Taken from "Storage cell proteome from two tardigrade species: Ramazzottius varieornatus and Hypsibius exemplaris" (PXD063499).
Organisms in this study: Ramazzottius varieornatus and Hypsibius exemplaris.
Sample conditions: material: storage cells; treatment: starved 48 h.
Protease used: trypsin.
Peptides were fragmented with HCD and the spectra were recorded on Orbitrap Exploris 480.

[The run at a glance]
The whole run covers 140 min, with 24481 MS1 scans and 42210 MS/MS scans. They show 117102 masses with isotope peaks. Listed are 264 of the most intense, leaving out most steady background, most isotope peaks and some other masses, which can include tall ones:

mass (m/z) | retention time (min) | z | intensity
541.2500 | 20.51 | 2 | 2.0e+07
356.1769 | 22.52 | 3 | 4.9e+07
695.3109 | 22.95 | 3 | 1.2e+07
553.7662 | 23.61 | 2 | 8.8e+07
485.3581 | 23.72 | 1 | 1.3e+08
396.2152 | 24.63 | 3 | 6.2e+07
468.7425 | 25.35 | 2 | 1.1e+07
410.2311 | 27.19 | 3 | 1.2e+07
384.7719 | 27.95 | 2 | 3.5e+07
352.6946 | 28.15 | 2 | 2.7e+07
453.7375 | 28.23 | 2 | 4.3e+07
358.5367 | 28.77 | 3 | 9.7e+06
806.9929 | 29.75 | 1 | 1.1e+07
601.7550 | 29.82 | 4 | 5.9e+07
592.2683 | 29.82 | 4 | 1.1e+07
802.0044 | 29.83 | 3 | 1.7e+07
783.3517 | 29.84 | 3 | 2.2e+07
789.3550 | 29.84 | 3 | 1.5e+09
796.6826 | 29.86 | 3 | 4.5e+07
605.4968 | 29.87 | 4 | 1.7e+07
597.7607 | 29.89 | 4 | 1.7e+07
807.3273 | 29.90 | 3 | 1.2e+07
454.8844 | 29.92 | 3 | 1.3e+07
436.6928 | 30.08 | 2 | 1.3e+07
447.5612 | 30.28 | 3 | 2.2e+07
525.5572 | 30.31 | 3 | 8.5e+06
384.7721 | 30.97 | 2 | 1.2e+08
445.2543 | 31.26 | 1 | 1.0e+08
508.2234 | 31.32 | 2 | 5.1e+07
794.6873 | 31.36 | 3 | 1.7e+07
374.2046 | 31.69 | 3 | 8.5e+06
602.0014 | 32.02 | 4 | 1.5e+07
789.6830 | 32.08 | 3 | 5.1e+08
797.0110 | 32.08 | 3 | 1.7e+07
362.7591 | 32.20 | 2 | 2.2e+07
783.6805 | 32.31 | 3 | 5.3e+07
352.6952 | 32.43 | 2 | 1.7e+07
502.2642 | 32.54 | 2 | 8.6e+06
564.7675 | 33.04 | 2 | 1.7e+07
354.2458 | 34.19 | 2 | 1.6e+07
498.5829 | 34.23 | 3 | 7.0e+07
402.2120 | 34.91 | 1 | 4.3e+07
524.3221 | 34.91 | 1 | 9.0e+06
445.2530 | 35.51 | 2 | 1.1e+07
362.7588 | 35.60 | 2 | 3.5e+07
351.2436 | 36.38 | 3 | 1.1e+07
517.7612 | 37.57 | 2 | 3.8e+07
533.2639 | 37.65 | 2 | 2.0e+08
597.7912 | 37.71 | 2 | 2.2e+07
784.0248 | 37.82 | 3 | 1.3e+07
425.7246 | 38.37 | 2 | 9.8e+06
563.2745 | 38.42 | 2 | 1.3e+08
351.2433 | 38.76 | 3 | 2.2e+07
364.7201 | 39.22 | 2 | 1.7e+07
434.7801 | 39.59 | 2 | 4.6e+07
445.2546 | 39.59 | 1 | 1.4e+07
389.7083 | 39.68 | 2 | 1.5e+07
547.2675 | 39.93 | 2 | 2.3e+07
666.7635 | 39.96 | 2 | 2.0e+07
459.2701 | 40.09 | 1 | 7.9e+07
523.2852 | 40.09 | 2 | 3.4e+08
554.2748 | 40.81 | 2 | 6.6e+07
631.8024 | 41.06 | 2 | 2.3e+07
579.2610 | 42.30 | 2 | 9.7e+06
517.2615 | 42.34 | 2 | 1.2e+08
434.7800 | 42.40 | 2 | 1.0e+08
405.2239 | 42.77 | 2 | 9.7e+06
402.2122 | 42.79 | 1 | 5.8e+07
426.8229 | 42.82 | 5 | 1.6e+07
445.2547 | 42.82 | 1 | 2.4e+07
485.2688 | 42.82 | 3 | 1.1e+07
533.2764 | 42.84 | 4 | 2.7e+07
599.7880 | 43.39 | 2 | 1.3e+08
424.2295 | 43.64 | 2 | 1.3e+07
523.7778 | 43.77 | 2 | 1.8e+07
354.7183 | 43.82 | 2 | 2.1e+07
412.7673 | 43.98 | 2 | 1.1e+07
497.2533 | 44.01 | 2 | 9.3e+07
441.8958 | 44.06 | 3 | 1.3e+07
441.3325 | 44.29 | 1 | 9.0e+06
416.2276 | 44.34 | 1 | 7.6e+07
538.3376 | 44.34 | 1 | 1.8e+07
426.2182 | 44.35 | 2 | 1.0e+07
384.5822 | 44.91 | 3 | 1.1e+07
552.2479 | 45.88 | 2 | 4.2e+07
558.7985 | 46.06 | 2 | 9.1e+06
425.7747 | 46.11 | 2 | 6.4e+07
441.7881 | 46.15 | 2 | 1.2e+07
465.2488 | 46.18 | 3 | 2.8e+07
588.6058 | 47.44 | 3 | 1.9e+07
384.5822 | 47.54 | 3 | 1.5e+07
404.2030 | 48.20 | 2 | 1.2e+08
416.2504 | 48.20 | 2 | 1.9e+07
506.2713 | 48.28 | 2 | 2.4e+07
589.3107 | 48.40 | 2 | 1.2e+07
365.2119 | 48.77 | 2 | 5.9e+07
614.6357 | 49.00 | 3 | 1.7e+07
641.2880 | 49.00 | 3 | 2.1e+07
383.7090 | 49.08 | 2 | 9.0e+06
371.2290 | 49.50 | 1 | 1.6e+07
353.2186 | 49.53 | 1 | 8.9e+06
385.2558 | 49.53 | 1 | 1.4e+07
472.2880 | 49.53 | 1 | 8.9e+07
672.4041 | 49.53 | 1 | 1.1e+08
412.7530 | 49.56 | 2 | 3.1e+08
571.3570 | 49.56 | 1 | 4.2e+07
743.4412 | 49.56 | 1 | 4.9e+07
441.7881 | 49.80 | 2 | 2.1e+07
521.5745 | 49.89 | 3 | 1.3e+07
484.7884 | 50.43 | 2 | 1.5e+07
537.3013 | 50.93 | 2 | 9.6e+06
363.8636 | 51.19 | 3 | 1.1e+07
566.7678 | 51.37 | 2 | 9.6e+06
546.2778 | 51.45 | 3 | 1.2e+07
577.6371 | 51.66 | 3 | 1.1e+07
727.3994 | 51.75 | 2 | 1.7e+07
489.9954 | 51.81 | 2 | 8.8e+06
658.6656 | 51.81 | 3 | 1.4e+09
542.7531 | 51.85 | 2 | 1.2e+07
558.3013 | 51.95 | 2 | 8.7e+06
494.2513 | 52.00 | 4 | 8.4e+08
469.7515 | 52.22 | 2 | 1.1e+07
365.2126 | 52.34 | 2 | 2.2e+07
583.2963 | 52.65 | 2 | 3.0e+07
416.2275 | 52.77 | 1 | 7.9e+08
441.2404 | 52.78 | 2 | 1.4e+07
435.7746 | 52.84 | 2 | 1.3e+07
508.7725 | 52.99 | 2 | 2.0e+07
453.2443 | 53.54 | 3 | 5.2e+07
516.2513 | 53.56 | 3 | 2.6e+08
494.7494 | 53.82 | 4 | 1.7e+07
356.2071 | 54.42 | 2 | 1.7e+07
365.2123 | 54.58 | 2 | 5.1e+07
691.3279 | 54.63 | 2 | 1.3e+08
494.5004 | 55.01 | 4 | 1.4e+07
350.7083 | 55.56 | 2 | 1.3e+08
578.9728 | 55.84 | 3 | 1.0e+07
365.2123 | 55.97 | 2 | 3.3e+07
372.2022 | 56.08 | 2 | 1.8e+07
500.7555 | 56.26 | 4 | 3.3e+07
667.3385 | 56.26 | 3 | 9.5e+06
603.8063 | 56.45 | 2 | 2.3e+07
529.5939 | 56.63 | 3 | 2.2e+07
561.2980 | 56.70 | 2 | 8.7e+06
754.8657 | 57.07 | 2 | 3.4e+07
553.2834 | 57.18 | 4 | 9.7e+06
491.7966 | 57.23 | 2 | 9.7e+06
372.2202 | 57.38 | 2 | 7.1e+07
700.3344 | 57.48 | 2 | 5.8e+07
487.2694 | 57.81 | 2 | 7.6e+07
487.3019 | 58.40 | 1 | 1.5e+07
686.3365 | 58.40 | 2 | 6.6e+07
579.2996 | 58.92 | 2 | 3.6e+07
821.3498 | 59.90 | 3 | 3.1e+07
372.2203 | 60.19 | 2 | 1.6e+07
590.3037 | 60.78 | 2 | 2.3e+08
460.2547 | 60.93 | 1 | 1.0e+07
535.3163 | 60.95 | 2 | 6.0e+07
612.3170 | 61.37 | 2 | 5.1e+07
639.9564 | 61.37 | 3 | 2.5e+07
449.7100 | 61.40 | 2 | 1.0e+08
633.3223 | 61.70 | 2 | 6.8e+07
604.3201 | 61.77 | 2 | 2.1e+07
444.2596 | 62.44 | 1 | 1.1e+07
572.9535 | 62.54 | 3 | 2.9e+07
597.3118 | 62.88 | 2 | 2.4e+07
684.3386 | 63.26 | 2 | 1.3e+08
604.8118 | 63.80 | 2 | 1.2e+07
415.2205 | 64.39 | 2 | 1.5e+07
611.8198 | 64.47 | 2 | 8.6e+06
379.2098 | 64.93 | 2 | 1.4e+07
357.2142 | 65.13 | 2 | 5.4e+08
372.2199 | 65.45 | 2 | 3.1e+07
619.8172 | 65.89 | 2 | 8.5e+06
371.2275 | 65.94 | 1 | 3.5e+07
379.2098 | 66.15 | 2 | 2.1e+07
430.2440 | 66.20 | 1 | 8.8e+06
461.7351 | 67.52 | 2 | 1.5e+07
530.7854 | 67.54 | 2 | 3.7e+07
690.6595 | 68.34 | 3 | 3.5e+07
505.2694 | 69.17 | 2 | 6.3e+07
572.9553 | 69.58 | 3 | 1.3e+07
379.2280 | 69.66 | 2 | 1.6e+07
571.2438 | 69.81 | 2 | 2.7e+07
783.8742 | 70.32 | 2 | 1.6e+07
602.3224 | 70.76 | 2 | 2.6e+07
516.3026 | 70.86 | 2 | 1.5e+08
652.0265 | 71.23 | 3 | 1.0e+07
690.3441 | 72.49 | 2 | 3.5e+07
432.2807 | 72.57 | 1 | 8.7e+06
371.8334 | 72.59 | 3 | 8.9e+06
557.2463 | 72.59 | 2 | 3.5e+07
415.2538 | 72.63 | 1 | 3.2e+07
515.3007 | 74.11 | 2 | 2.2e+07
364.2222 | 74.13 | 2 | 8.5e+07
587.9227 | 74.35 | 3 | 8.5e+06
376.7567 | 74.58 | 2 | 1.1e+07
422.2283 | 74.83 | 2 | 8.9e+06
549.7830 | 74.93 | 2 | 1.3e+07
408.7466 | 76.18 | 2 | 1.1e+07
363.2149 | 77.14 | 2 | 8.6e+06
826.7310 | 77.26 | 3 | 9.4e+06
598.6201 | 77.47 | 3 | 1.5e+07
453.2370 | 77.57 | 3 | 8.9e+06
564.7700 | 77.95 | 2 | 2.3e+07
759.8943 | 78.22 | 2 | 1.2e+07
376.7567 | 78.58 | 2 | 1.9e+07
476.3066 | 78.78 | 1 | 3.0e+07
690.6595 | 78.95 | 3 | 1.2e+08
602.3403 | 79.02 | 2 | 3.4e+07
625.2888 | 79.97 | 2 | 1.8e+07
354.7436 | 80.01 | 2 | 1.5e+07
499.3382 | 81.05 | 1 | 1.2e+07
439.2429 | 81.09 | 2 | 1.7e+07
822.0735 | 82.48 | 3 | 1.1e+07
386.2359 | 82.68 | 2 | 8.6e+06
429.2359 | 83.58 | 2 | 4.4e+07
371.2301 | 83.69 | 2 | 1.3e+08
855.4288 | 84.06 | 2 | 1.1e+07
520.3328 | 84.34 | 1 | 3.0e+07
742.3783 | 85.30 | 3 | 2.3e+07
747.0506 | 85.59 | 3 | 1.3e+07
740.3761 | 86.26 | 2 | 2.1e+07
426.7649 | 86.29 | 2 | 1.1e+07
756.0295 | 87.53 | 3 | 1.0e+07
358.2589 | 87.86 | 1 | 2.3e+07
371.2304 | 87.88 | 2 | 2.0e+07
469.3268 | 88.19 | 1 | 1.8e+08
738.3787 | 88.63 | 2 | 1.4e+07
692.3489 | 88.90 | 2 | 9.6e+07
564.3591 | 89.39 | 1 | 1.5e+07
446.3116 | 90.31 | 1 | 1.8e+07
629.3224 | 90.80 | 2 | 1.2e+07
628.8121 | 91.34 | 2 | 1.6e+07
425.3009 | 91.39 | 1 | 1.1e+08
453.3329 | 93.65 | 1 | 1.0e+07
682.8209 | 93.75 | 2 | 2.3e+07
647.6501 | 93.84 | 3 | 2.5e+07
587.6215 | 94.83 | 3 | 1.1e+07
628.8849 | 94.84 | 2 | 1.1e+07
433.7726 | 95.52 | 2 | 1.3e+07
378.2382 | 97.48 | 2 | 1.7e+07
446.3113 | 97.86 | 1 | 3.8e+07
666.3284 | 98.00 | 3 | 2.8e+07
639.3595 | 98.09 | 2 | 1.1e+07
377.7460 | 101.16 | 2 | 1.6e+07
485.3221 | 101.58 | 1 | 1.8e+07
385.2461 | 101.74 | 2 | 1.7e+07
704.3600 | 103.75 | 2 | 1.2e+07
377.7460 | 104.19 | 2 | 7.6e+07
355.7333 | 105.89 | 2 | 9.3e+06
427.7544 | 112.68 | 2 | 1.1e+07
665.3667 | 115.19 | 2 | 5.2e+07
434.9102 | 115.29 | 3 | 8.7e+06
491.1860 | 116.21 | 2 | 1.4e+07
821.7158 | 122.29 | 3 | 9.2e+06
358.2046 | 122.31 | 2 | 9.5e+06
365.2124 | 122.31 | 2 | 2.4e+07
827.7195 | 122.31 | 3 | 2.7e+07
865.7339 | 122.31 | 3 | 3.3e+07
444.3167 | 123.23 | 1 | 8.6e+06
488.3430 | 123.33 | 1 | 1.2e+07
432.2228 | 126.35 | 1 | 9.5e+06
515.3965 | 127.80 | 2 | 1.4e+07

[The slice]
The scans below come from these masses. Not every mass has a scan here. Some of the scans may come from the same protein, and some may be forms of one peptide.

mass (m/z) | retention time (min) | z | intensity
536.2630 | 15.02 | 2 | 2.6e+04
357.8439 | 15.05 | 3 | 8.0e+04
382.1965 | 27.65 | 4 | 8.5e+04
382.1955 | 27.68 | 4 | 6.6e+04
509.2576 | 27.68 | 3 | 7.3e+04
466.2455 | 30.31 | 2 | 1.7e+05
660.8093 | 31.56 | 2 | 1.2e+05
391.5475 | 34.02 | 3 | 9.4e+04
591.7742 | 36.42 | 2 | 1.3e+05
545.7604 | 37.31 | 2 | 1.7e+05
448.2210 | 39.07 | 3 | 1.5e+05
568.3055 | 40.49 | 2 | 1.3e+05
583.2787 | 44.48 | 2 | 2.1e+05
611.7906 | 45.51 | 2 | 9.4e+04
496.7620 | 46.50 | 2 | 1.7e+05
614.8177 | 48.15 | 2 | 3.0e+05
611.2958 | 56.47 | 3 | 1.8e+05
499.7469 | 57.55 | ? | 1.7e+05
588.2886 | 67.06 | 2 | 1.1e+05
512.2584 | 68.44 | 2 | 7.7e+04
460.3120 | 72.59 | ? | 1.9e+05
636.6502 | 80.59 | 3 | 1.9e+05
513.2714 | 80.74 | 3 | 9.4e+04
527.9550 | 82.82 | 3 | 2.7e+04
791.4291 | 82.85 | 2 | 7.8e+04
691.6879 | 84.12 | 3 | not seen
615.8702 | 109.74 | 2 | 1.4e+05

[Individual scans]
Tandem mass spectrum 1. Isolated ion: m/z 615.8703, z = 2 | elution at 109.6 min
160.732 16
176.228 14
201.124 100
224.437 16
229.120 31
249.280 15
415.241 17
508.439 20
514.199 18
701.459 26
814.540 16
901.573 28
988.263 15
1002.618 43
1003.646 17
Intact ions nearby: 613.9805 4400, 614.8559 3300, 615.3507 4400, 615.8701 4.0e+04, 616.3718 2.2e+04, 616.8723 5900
Ion assignments:
| m/z | ion |
|---|---|
| 201.124 | a_2 |
| 229.120 | b_2 |
| 701.459 | y_6 |
| 814.540 | y_7 |
| 901.573 | y_8 |
| 1002.618 | y_9 |
Match: DLTSINLLLTK
Match confidence: very likely, 90%
Could also be: none
Protein: Spectrin beta chain (BV898_08135, A0A1W0WRL2)

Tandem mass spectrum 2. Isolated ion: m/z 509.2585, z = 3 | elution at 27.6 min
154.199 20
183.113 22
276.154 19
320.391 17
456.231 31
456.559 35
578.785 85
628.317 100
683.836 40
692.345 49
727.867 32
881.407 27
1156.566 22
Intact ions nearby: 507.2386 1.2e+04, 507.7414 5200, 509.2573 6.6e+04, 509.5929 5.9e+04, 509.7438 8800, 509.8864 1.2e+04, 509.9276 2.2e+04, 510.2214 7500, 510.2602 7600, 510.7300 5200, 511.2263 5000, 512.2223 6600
Ion assignments:
| m/z | ion |
|---|---|
| 276.154 | y_2 |
| 578.785 | y_9^2 |
| 628.317 | y_10^2 |
| 683.836 | y_11-NH3^2 |
| 692.345 | y_11^2 |
| 727.867 | y_12^2 |
| 1156.566 | y_9 |
Match: AAQVSELERHEEK
Match confidence: very likely, 90%
Could also be: none
Protein: Spectrin beta chain (BV898_08135, A0A1W0WRL2)

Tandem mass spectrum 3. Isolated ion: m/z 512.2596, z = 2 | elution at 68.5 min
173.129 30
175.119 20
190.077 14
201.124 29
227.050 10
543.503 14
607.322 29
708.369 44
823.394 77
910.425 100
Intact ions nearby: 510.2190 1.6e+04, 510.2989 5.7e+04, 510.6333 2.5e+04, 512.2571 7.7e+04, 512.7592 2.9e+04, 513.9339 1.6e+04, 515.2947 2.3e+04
Ion assignments:
| m/z | ion |
|---|---|
| 173.129 | a_2 |
| 175.119 | y_1 |
| 201.124 | b_2 |
| 607.322 | y_5 |
| 708.369 | y_6 |
| 823.394 | y_7 |
| 910.425 | y_8 |
Match: LSDTGDLFR
Match confidence: near certain, 99%
Could also be: none
Protein: Spectrin beta chain (BV898_08135, A0A1W0WRL2)

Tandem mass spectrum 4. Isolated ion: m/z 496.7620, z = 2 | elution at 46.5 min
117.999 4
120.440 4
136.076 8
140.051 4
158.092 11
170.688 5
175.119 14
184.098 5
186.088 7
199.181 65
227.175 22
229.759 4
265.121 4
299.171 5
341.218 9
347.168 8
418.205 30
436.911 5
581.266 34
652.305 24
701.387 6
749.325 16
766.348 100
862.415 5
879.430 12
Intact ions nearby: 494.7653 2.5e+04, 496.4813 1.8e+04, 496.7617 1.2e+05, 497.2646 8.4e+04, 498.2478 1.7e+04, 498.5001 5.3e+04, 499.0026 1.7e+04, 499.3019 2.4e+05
Ion assignments:
| m/z | ion |
|---|---|
| 136.076 | Imm-Y |
| 158.092 | y_1-NH3 |
| 175.119 | y_1 |
| 186.088 | int. NA |
| 199.181 | a_2 |
| 227.175 | b_2 |
| 299.171 | int. LNA |
| 341.218 | b_3 |
| 347.168 | y_3 |
| 418.205 | y_4 |
| 581.266 | y_5 |
| 652.305 | y_6 |
| 749.325 | y_7-NH3 |
| 766.348 | y_7 |
| 879.430 | y_8 |
Match: LLNAYAGDR
Match confidence: near certain, 99%
Could also be: none
Protein: Spectrin beta chain (BV898_08135, A0A1W0WRL2)

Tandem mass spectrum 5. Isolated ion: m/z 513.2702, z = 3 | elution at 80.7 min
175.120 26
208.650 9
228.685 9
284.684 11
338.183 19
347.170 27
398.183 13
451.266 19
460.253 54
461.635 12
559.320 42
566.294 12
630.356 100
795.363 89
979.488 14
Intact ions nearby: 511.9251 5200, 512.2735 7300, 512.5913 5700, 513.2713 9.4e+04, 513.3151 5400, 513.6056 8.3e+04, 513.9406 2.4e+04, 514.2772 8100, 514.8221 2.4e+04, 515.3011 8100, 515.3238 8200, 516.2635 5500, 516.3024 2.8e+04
Ion assignments:
| m/z | ion |
|---|---|
| 175.120 | y_1 |
| 338.183 | b_3 |
| 347.170 | y_3 |
| 398.183 | b_7^2 |
| 451.266 | b_4 |
| 460.253 | y_4 |
| 559.320 | y_5 |
| 566.294 | b_5 |
| 630.356 | y_6 |
| 795.363 | b_7 |
| 979.488 | b_9 |
Match: HSLLDNDIAVIGDR
Match confidence: near certain, 99%
Could also be: none
Protein: Spectrin beta chain (BV898_08135, A0A1W0WRL2)

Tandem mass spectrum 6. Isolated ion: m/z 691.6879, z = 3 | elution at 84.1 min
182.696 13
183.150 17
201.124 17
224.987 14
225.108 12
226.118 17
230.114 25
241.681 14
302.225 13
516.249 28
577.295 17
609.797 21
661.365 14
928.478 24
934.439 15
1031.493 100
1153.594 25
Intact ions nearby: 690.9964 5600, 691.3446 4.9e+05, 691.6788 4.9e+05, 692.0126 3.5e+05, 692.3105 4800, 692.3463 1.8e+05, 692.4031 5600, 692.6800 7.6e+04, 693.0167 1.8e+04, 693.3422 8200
Ion assignments:
| m/z | ion |
|---|---|
| 230.114 | b_2 |
| 516.249 | y_9^2 |
| 928.478 | b_9 |
| 934.439 | y_8 |
| 1031.493 | y_9 |
Match: TQVAIASQELPEDLAETEK at M+1
Match confidence: toss-up, 60%
Could also be: none
Protein: Spectrin beta chain (BV898_08135, A0A1W0WRL2), if the peptide is right

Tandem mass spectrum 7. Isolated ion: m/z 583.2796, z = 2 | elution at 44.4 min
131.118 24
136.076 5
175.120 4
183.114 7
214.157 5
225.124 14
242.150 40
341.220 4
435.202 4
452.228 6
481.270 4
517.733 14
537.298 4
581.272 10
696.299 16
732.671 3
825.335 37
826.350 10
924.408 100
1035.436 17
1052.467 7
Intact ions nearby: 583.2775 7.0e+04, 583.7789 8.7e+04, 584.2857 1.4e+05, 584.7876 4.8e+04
Ion assignments:
| m/z | ion |
|---|---|
| 136.076 | Imm-Y |
| 175.120 | y_1 |
| 214.157 | a_2 |
| 225.124 | b_2-NH3 |
| 242.150 | b_2 |
| 341.220 | b_3 |
| 435.202 | y_3-NH3 |
| 452.228 | y_3 |
| 517.733 | y_8-H2O^2 |
| 581.272 | y_4 |
| 696.299 | y_5 |
| 825.335 | y_6 |
| 924.408 | y_7 |
| 1035.436 | y_8-NH3 |
| 1052.467 | y_8 |
Match: IQVEDENYR
Match confidence: near certain, 99%
Could also be: none
Protein: Spectrin beta chain (BV898_08135, A0A1W0WRL2)

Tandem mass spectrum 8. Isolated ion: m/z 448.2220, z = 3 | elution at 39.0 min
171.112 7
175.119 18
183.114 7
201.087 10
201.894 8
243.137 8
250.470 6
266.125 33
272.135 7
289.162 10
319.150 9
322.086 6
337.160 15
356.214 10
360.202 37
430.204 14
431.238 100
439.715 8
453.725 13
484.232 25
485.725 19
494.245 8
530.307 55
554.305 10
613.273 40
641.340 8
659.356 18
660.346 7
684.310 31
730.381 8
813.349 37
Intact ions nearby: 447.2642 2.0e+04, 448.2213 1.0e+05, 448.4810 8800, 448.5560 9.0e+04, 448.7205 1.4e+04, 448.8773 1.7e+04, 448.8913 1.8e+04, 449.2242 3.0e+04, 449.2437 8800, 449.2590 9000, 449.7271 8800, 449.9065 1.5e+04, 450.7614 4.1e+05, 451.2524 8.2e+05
Ion assignments:
| m/z | ion |
|---|---|
| 171.112 | int. VA |
| 175.119 | y_1 |
| 201.087 | int. EA |
| 266.125 | b_2 |
| 272.135 | y_2-NH3 |
| 289.162 | y_2 |
| 319.150 | b_3-H2O |
| 337.160 | b_3 |
| 360.202 | y_3 |
| 431.238 | y_4 |
| 484.232 | b_4 |
| 530.307 | y_5 |
| 613.273 | b_5 |
| 641.340 | y_6-H2O |
| 659.356 | y_6 |
| 684.310 | b_6 |
| 730.381 | y_7 |
| 813.349 | b_7 |
Match: HQAFEAEVAANR
Match confidence: near certain, 99%
Could also be: none
Protein: Spectrin beta chain (BV898_08135, A0A1W0WRL2)

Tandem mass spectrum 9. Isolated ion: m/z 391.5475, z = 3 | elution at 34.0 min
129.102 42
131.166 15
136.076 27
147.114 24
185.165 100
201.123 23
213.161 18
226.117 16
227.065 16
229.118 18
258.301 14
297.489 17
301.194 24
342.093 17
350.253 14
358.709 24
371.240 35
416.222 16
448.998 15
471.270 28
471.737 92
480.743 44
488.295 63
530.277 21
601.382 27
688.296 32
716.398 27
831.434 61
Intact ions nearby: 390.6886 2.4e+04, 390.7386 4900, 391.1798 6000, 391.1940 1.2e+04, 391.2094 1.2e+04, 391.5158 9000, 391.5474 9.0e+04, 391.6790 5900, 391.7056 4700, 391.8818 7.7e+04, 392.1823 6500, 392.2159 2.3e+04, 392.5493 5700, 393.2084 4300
Ion assignments:
| m/z | ion |
|---|---|
| 129.102 | y_1-H2O |
| 147.114 | y_1 |
| 185.165 | a_2 |
| 201.123 | int. VE-CO |
| 213.161 | b_2 |
| 229.118 | int. VE |
| 301.194 | y_5^2 |
| 358.709 | y_6^2 |
| 416.222 | y_7^2 |
| 471.270 | y_4-NH3 |
| 471.737 | y_8-H2O^2 |
| 480.743 | y_8^2 |
| 488.295 | y_4 |
| 530.277 | y_9^2 |
| 601.382 | y_5 |
| 831.434 | y_7 |
Match: LVEDDLNARK
Match confidence: near certain, 99%
Could also be: none
Protein: Spectrin beta chain (BV898_08135, A0A1W0WRL2)

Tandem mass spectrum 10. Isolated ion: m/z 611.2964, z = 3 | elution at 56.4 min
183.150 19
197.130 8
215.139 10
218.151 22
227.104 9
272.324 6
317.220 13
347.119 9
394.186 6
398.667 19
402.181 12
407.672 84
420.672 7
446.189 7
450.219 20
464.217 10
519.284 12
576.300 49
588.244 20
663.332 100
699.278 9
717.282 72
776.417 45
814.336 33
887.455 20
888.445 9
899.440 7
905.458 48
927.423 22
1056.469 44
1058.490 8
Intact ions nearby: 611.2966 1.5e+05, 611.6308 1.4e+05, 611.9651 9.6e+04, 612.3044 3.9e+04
Ion assignments:
| m/z | ion |
|---|---|
| 218.151 | y_2 |
| 227.104 | int. EP |
| 317.220 | y_3 |
| 347.119 | int. SGSD |
| 398.667 | b_7-H2O^2 |
| 402.181 | b_3 |
| 407.672 | b_7^2 |
| 464.217 | b_8^2 |
| 519.284 | y_5 |
| 576.300 | y_6 |
| 588.244 | b_5 |
| 663.332 | y_7 |
| 699.278 | b_6-H2O |
| 717.282 | b_6 |
| 776.417 | y_8 |
| 814.336 | b_7 |
| 887.455 | y_9-H2O |
| 888.445 | y_9-NH3 |
| 905.458 | y_9 |
| 927.423 | b_8 |
| 1056.469 | b_9 |
Match: TYHGEEPIELSGSDVAK
Match confidence: near certain, 99%
Could also be: none
Protein: Spectrin beta chain (BV898_08135, A0A1W0WRL2)

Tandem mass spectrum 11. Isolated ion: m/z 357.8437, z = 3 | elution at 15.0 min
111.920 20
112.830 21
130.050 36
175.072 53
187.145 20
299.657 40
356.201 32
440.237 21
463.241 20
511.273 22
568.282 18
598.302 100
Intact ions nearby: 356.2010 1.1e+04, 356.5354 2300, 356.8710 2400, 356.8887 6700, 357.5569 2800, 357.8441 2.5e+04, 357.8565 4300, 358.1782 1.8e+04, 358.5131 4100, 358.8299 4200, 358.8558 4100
Ion assignments:
| m/z | ion |
|---|---|
| 175.072 | a_2 |
| 299.657 | y_5^2 |
| 356.201 | y_6^2 |
| 440.237 | y_3 |
| 511.273 | y_4 |
| 598.302 | y_5 |
Match: DSGTISAHQR
Match confidence: very likely, 90%
Could also be: none
Protein: Spectrin beta chain (BV898_08135, A0A1W0WRL2)

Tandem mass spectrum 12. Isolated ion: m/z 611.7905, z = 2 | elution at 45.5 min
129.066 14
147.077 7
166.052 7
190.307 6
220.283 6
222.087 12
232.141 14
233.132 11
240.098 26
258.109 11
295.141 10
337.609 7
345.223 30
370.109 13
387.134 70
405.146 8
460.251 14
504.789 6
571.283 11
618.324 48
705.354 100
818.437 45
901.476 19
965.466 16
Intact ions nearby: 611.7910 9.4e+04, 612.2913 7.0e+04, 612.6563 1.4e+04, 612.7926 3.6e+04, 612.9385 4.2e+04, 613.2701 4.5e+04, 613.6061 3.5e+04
Ion assignments:
| m/z | ion |
|---|---|
| 232.141 | y_2 |
| 240.098 | b_2-H2O |
| 258.109 | b_2 |
| 345.223 | y_3 |
| 387.134 | b_3-H2O |
| 405.146 | b_3 |
| 460.251 | y_4 |
| 618.324 | y_6 |
| 705.354 | y_7 |
| 818.437 | y_8 |
| 901.476 | y_9-CH4SO |
| 965.466 | y_9 |
Match: EQM[+15.9949]LSSADIGR
Match confidence: near certain, 99%
Could also be: none
Protein: Spectrin beta chain (BV898_08135, A0A1W0WRL2)

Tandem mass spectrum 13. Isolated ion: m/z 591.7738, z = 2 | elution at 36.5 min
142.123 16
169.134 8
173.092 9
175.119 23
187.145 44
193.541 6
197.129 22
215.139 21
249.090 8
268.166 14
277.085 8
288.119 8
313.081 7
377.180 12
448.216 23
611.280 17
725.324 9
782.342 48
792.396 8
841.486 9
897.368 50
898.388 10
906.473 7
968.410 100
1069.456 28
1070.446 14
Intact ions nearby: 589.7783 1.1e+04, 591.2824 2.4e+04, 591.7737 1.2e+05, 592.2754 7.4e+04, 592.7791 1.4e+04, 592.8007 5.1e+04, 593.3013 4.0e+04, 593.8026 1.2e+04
Ion assignments:
| m/z | ion |
|---|---|
| 173.092 | int. TA |
| 175.119 | y_1 |
| 187.145 | a_2 |
| 197.129 | b_2-H2O |
| 215.139 | b_2 |
| 268.166 | b_3-H2O |
| 288.119 | int. TAD |
| 377.180 | y_3 |
| 448.216 | y_4 |
| 611.280 | y_5 |
| 725.324 | y_6 |
| 782.342 | y_7 |
| 897.368 | y_8 |
| 968.410 | y_9 |
| 1069.456 | y_10 |
Match: LTADGNYASDR
Match confidence: near certain, 99%
Could also be: none
Protein: Spectrin beta chain (BV898_08135, A0A1W0WRL2)

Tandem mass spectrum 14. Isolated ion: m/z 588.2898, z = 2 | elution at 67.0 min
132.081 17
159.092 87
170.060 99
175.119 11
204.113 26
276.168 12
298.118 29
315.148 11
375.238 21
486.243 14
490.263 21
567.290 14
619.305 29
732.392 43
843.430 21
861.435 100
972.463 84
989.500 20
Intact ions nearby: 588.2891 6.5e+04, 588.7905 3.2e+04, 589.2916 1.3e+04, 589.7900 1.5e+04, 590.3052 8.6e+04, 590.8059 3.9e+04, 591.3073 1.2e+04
Ion assignments:
| m/z | ion |
|---|---|
| 159.092 | Imm-W |
| 175.119 | y_1 |
| 276.168 | y_2 |
| 298.118 | b_2-NH3 |
| 315.148 | b_2 |
| 375.238 | y_3 |
| 486.243 | y_8-H2O^2 |
| 490.263 | y_4 |
| 619.305 | y_5 |
| 732.392 | y_6 |
| 843.430 | y_7-H2O |
| 861.435 | y_7 |
| 972.463 | y_8-NH3 |
| 989.500 | y_8 |
Match: WQELEDVTR
Match confidence: near certain, 99%
Could also be: none
Protein: Spectrin beta chain (BV898_08135, A0A1W0WRL2)

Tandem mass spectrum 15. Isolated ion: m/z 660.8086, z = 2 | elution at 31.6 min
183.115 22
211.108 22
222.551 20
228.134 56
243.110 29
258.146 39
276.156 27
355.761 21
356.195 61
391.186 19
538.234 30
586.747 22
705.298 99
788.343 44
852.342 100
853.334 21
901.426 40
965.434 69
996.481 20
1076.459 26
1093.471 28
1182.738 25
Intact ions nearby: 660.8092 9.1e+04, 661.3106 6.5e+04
Ion assignments:
| m/z | ion |
|---|---|
| 211.108 | b_2-NH3 |
| 228.134 | b_2 |
| 243.110 | int. NQ |
| 258.146 | y_2-H2O |
| 276.156 | y_2 |
| 356.195 | b_3 |
| 391.186 | y_3 |
| 538.234 | y_9-H2O^2 |
| 705.298 | y_6 |
| 788.343 | y_7-CH4SO |
| 852.342 | y_7 |
| 901.426 | y_8-CH4SO |
| 965.434 | y_8 |
| 1076.459 | y_9-NH3 |
| 1093.471 | y_9 |
Match: LNQLM[+15.9949]GEQDEK
Match confidence: near certain, 99%
Could also be: none
Protein: Spectrin beta chain (BV898_08135, A0A1W0WRL2)

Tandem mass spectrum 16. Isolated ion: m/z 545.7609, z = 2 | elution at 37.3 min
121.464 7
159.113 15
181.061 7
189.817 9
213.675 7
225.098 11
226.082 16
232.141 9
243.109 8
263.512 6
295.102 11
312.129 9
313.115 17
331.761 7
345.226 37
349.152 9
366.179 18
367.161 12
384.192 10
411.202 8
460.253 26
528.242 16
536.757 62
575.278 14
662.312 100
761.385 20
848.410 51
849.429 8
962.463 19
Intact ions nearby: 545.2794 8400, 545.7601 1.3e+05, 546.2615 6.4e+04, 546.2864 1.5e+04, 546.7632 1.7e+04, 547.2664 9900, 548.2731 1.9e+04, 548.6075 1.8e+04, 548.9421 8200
Ion assignments:
| m/z | ion |
|---|---|
| 225.098 | b_2-H2O |
| 226.082 | b_2-NH3 |
| 232.141 | y_2 |
| 243.109 | b_2 |
| 312.129 | b_3-H2O |
| 313.115 | b_3-NH3 |
| 345.226 | y_3 |
| 411.202 | b_4-H2O |
| 460.253 | y_4 |
| 536.757 | parent-H2O^2 |
| 575.278 | y_5 |
| 662.312 | y_6 |
| 761.385 | y_7 |
| 848.410 | y_8 |
| 962.463 | y_9 |
Match: QNSVSDDLGR
Match confidence: near certain, 99%
Could also be: none
Protein: Spectrin beta chain (BV898_08135, A0A1W0WRL2)

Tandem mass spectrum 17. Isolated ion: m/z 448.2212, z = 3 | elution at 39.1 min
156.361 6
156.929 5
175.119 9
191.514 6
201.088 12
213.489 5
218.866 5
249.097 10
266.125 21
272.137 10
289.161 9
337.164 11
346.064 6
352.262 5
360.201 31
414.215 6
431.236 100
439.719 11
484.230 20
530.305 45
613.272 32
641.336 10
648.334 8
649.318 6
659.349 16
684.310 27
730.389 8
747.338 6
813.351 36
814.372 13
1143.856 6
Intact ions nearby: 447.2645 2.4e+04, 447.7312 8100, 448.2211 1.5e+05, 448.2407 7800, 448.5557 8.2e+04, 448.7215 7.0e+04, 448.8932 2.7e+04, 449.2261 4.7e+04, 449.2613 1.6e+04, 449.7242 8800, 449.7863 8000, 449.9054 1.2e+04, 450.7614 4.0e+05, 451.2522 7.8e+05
The same precursor as scan 8 and at about the same time. Recurring here: that scan's b_7, y_1, y_2, y_3, y_4, y_5, y_6 and y_7.
Ion assignments:
| m/z | ion |
|---|---|
| 175.119 | y_1 |
| 201.088 | int. EA |
| 249.097 | b_2-NH3 |
| 266.125 | b_2 |
| 272.137 | y_2-NH3 |
| 289.161 | y_2 |
| 337.164 | b_3 |
| 360.201 | y_3 |
| 414.215 | y_4-NH3 |
| 431.236 | y_4 |
| 484.230 | b_4 |
| 530.305 | y_5 |
| 613.272 | b_5 |
| 641.336 | y_6-H2O |
| 659.349 | y_6 |
| 684.310 | b_6 |
| 730.389 | y_7 |
| 813.351 | b_7 |
Match: HQAFEAEVAANR
Match confidence: near certain, 99%
Could also be: none
Protein: Spectrin beta chain (BV898_08135, A0A1W0WRL2)

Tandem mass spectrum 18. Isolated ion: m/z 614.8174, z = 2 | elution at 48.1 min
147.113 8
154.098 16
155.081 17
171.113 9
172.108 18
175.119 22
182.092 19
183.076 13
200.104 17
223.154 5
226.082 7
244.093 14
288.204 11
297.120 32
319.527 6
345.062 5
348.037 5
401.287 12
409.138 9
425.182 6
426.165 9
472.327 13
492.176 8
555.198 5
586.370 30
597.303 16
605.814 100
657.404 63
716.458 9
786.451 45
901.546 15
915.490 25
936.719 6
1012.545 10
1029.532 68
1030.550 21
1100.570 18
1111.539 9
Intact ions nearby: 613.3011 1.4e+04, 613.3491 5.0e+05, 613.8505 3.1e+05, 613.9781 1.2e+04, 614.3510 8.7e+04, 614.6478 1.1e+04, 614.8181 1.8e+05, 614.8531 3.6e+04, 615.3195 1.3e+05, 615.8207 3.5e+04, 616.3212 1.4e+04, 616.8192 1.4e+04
Ion assignments:
| m/z | ion |
|---|---|
| 172.108 | a_2 |
| 175.119 | y_1 |
| 182.092 | b_2-H2O |
| 183.076 | b_2-NH3 |
| 200.104 | b_2 |
| 226.082 | int. NE-H2O |
| 244.093 | int. NE |
| 288.204 | y_2 |
| 297.120 | b_3-NH3 |
| 401.287 | y_3 |
| 425.182 | b_4-H2O |
| 426.165 | b_4-NH3 |
| 472.327 | y_4 |
| 586.370 | y_5 |
| 605.814 | parent-H2O^2 |
| 657.404 | y_6 |
| 786.451 | y_7 |
| 915.490 | y_8 |
| 1029.532 | y_9 |
| 1100.570 | y_10 |
Match: QANEEANALIR
Match confidence: near certain, 99%
Could also be: none
Protein: Spectrin beta chain (BV898_08135, A0A1W0WRL2)

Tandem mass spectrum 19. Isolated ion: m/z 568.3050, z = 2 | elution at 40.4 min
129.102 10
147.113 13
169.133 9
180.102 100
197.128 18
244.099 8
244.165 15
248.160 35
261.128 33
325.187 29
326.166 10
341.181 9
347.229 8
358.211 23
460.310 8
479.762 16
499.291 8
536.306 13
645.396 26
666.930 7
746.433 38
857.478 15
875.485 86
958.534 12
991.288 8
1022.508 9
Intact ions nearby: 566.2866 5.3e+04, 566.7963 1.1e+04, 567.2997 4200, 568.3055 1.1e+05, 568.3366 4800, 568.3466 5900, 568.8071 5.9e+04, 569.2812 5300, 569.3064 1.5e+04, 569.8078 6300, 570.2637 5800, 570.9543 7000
Ion assignments:
| m/z | ion |
|---|---|
| 129.102 | y_1-H2O |
| 147.113 | y_1 |
| 197.128 | b_2-CH4SO |
| 248.160 | y_2 |
| 261.128 | b_2 |
| 347.229 | y_3 |
| 460.310 | y_4 |
| 536.306 | parent-CH4SO^2 |
| 645.396 | y_6 |
| 746.433 | y_7 |
| 857.478 | y_8-H2O |
| 875.485 | y_8 |
| 1022.508 | y_9 |
Match: LM[+15.9949]ETGQLVTK
Match confidence: near certain, 99%
Could also be: none
Protein: Spectrin beta chain (BV898_08135, A0A1W0WRL2)

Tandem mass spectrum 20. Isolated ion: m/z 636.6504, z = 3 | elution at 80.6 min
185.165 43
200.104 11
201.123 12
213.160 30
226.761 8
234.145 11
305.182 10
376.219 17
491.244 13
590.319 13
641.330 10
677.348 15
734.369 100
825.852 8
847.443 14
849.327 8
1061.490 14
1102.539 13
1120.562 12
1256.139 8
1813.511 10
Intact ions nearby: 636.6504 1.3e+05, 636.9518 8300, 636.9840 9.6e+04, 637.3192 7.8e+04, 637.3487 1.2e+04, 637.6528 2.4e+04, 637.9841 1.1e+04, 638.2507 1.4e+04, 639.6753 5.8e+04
Ion assignments:
| m/z | ion |
|---|---|
| 185.165 | a_2 |
| 200.104 | int. AQ |
| 213.160 | b_2 |
| 234.145 | y_2 |
| 305.182 | y_3 |
| 376.219 | y_4 |
| 491.244 | y_5 |
| 590.319 | y_6 |
| 641.330 | b_6 |
| 677.348 | y_7 |
| 734.369 | y_8 |
| 847.443 | y_9 |
| 1061.490 | b_10 |
| 1102.539 | y_12-H2O |
| 1120.562 | y_12 |
Match: LVAQDNFGTDLGSVDAASK
Match confidence: near certain, 99%
Could also be: none
Protein: Spectrin beta chain (BV898_08135, A0A1W0WRL2)

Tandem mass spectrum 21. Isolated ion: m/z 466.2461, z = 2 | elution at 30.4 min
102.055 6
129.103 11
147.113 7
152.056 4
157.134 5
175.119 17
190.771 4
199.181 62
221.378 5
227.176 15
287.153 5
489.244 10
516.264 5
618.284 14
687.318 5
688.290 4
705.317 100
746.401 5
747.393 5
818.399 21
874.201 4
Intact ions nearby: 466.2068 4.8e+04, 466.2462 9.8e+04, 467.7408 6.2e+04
Ion assignments:
| m/z | ion |
|---|---|
| 102.055 | Imm-E |
| 175.119 | y_1 |
| 199.181 | a_2 |
| 227.176 | b_2 |
| 489.244 | y_4 |
| 618.284 | y_5 |
| 688.290 | y_6-NH3 |
| 705.317 | y_6 |
| 818.399 | y_7 |
Match: LLSEQADR
Match confidence: very likely, 90%
Could also be: none
Protein: Spectrin beta chain (BV898_08135, A0A1W0WRL2)

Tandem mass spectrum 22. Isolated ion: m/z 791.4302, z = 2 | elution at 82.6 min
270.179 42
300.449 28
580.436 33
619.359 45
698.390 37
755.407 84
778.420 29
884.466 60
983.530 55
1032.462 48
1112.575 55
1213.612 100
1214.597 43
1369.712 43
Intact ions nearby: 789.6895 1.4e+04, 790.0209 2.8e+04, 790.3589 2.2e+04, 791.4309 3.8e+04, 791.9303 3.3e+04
Ion assignments:
| m/z | ion |
|---|---|
| 270.179 | b_3 |
| 698.390 | y_6 |
| 755.407 | y_7 |
| 884.466 | b_9 |
| 983.530 | y_9 |
| 1112.575 | y_10 |
| 1213.612 | y_11 |
| 1369.712 | y_13 |
Match: VLGVTEVEGPLSPER
Match confidence: near certain, 99%
Could also be: none
Protein: Spectrin beta chain (BV898_08135, A0A1W0WRL2)

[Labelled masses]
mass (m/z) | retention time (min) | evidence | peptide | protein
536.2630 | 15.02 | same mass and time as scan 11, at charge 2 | DSGTISAHQR | Spectrin beta chain (A0A1W0WRL2)
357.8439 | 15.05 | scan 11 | DSGTISAHQR | Spectrin beta chain (A0A1W0WRL2)
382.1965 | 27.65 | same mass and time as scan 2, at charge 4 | AAQVSELERHEEK | Spectrin beta chain (A0A1W0WRL2)
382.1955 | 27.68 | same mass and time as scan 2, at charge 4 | AAQVSELERHEEK | Spectrin beta chain (A0A1W0WRL2)
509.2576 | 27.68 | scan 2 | AAQVSELERHEEK | Spectrin beta chain (A0A1W0WRL2)
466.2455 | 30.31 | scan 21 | LLSEQADR | Spectrin beta chain (A0A1W0WRL2)
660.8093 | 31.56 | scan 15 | LNQLM[+15.9949]GEQDEK | Spectrin beta chain (A0A1W0WRL2)
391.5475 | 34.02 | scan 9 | LVEDDLNARK | Spectrin beta chain (A0A1W0WRL2)
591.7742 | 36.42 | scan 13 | LTADGNYASDR | Spectrin beta chain (A0A1W0WRL2)
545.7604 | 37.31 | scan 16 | QNSVSDDLGR | Spectrin beta chain (A0A1W0WRL2)
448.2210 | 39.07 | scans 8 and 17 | HQAFEAEVAANR | Spectrin beta chain (A0A1W0WRL2)
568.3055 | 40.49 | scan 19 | LM[+15.9949]ETGQLVTK | Spectrin beta chain (A0A1W0WRL2)
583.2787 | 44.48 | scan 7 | IQVEDENYR | Spectrin beta chain (A0A1W0WRL2)
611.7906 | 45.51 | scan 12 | EQM[+15.9949]LSSADIGR | Spectrin beta chain (A0A1W0WRL2)
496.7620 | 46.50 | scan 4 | LLNAYAGDR | Spectrin beta chain (A0A1W0WRL2)
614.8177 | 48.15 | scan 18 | QANEEANALIR | Spectrin beta chain (A0A1W0WRL2)
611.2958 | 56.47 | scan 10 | TYHGEEPIELSGSDVAK | Spectrin beta chain (A0A1W0WRL2)
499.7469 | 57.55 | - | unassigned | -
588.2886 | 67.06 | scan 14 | WQELEDVTR | Spectrin beta chain (A0A1W0WRL2)
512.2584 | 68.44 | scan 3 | LSDTGDLFR | Spectrin beta chain (A0A1W0WRL2)
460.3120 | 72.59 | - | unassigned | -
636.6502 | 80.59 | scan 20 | LVAQDNFGTDLGSVDAASK | Spectrin beta chain (A0A1W0WRL2)
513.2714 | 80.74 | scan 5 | HSLLDNDIAVIGDR | Spectrin beta chain (A0A1W0WRL2)
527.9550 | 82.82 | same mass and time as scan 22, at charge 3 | VLGVTEVEGPLSPER | Spectrin beta chain (A0A1W0WRL2)
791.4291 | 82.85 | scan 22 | VLGVTEVEGPLSPER | Spectrin beta chain (A0A1W0WRL2)
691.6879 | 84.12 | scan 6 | TQVAIASQELPEDLAETEK at M+1 (uncertain) | Spectrin beta chain (A0A1W0WRL2), if the peptide is right
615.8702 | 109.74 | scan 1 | DLTSINLLLTK | Spectrin beta chain (A0A1W0WRL2)

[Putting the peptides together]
- Scans 1, 2, 3, 4, 5, 7, 8, 9, 10, 11, 12, 13, 14, 15, 16, 17, 18, 19, 20, 21 and 22: 20 peptides of Spectrin beta chain (BV898_08135, A0A1W0WRL2). These scans cover residues 446-464, 572-585, 661-682, 685-694, 1050-1060, 1124-1133, 1238-1248, 1299-1307, 1319-1330, 1365-1373, 1436-1448, 1653-1660, 1760-1770, 1828-1847, 1873-1881, 1910-1918, 2145-2159 and 2246-2262 of its 2527 residues. Scan 6 may belong here too.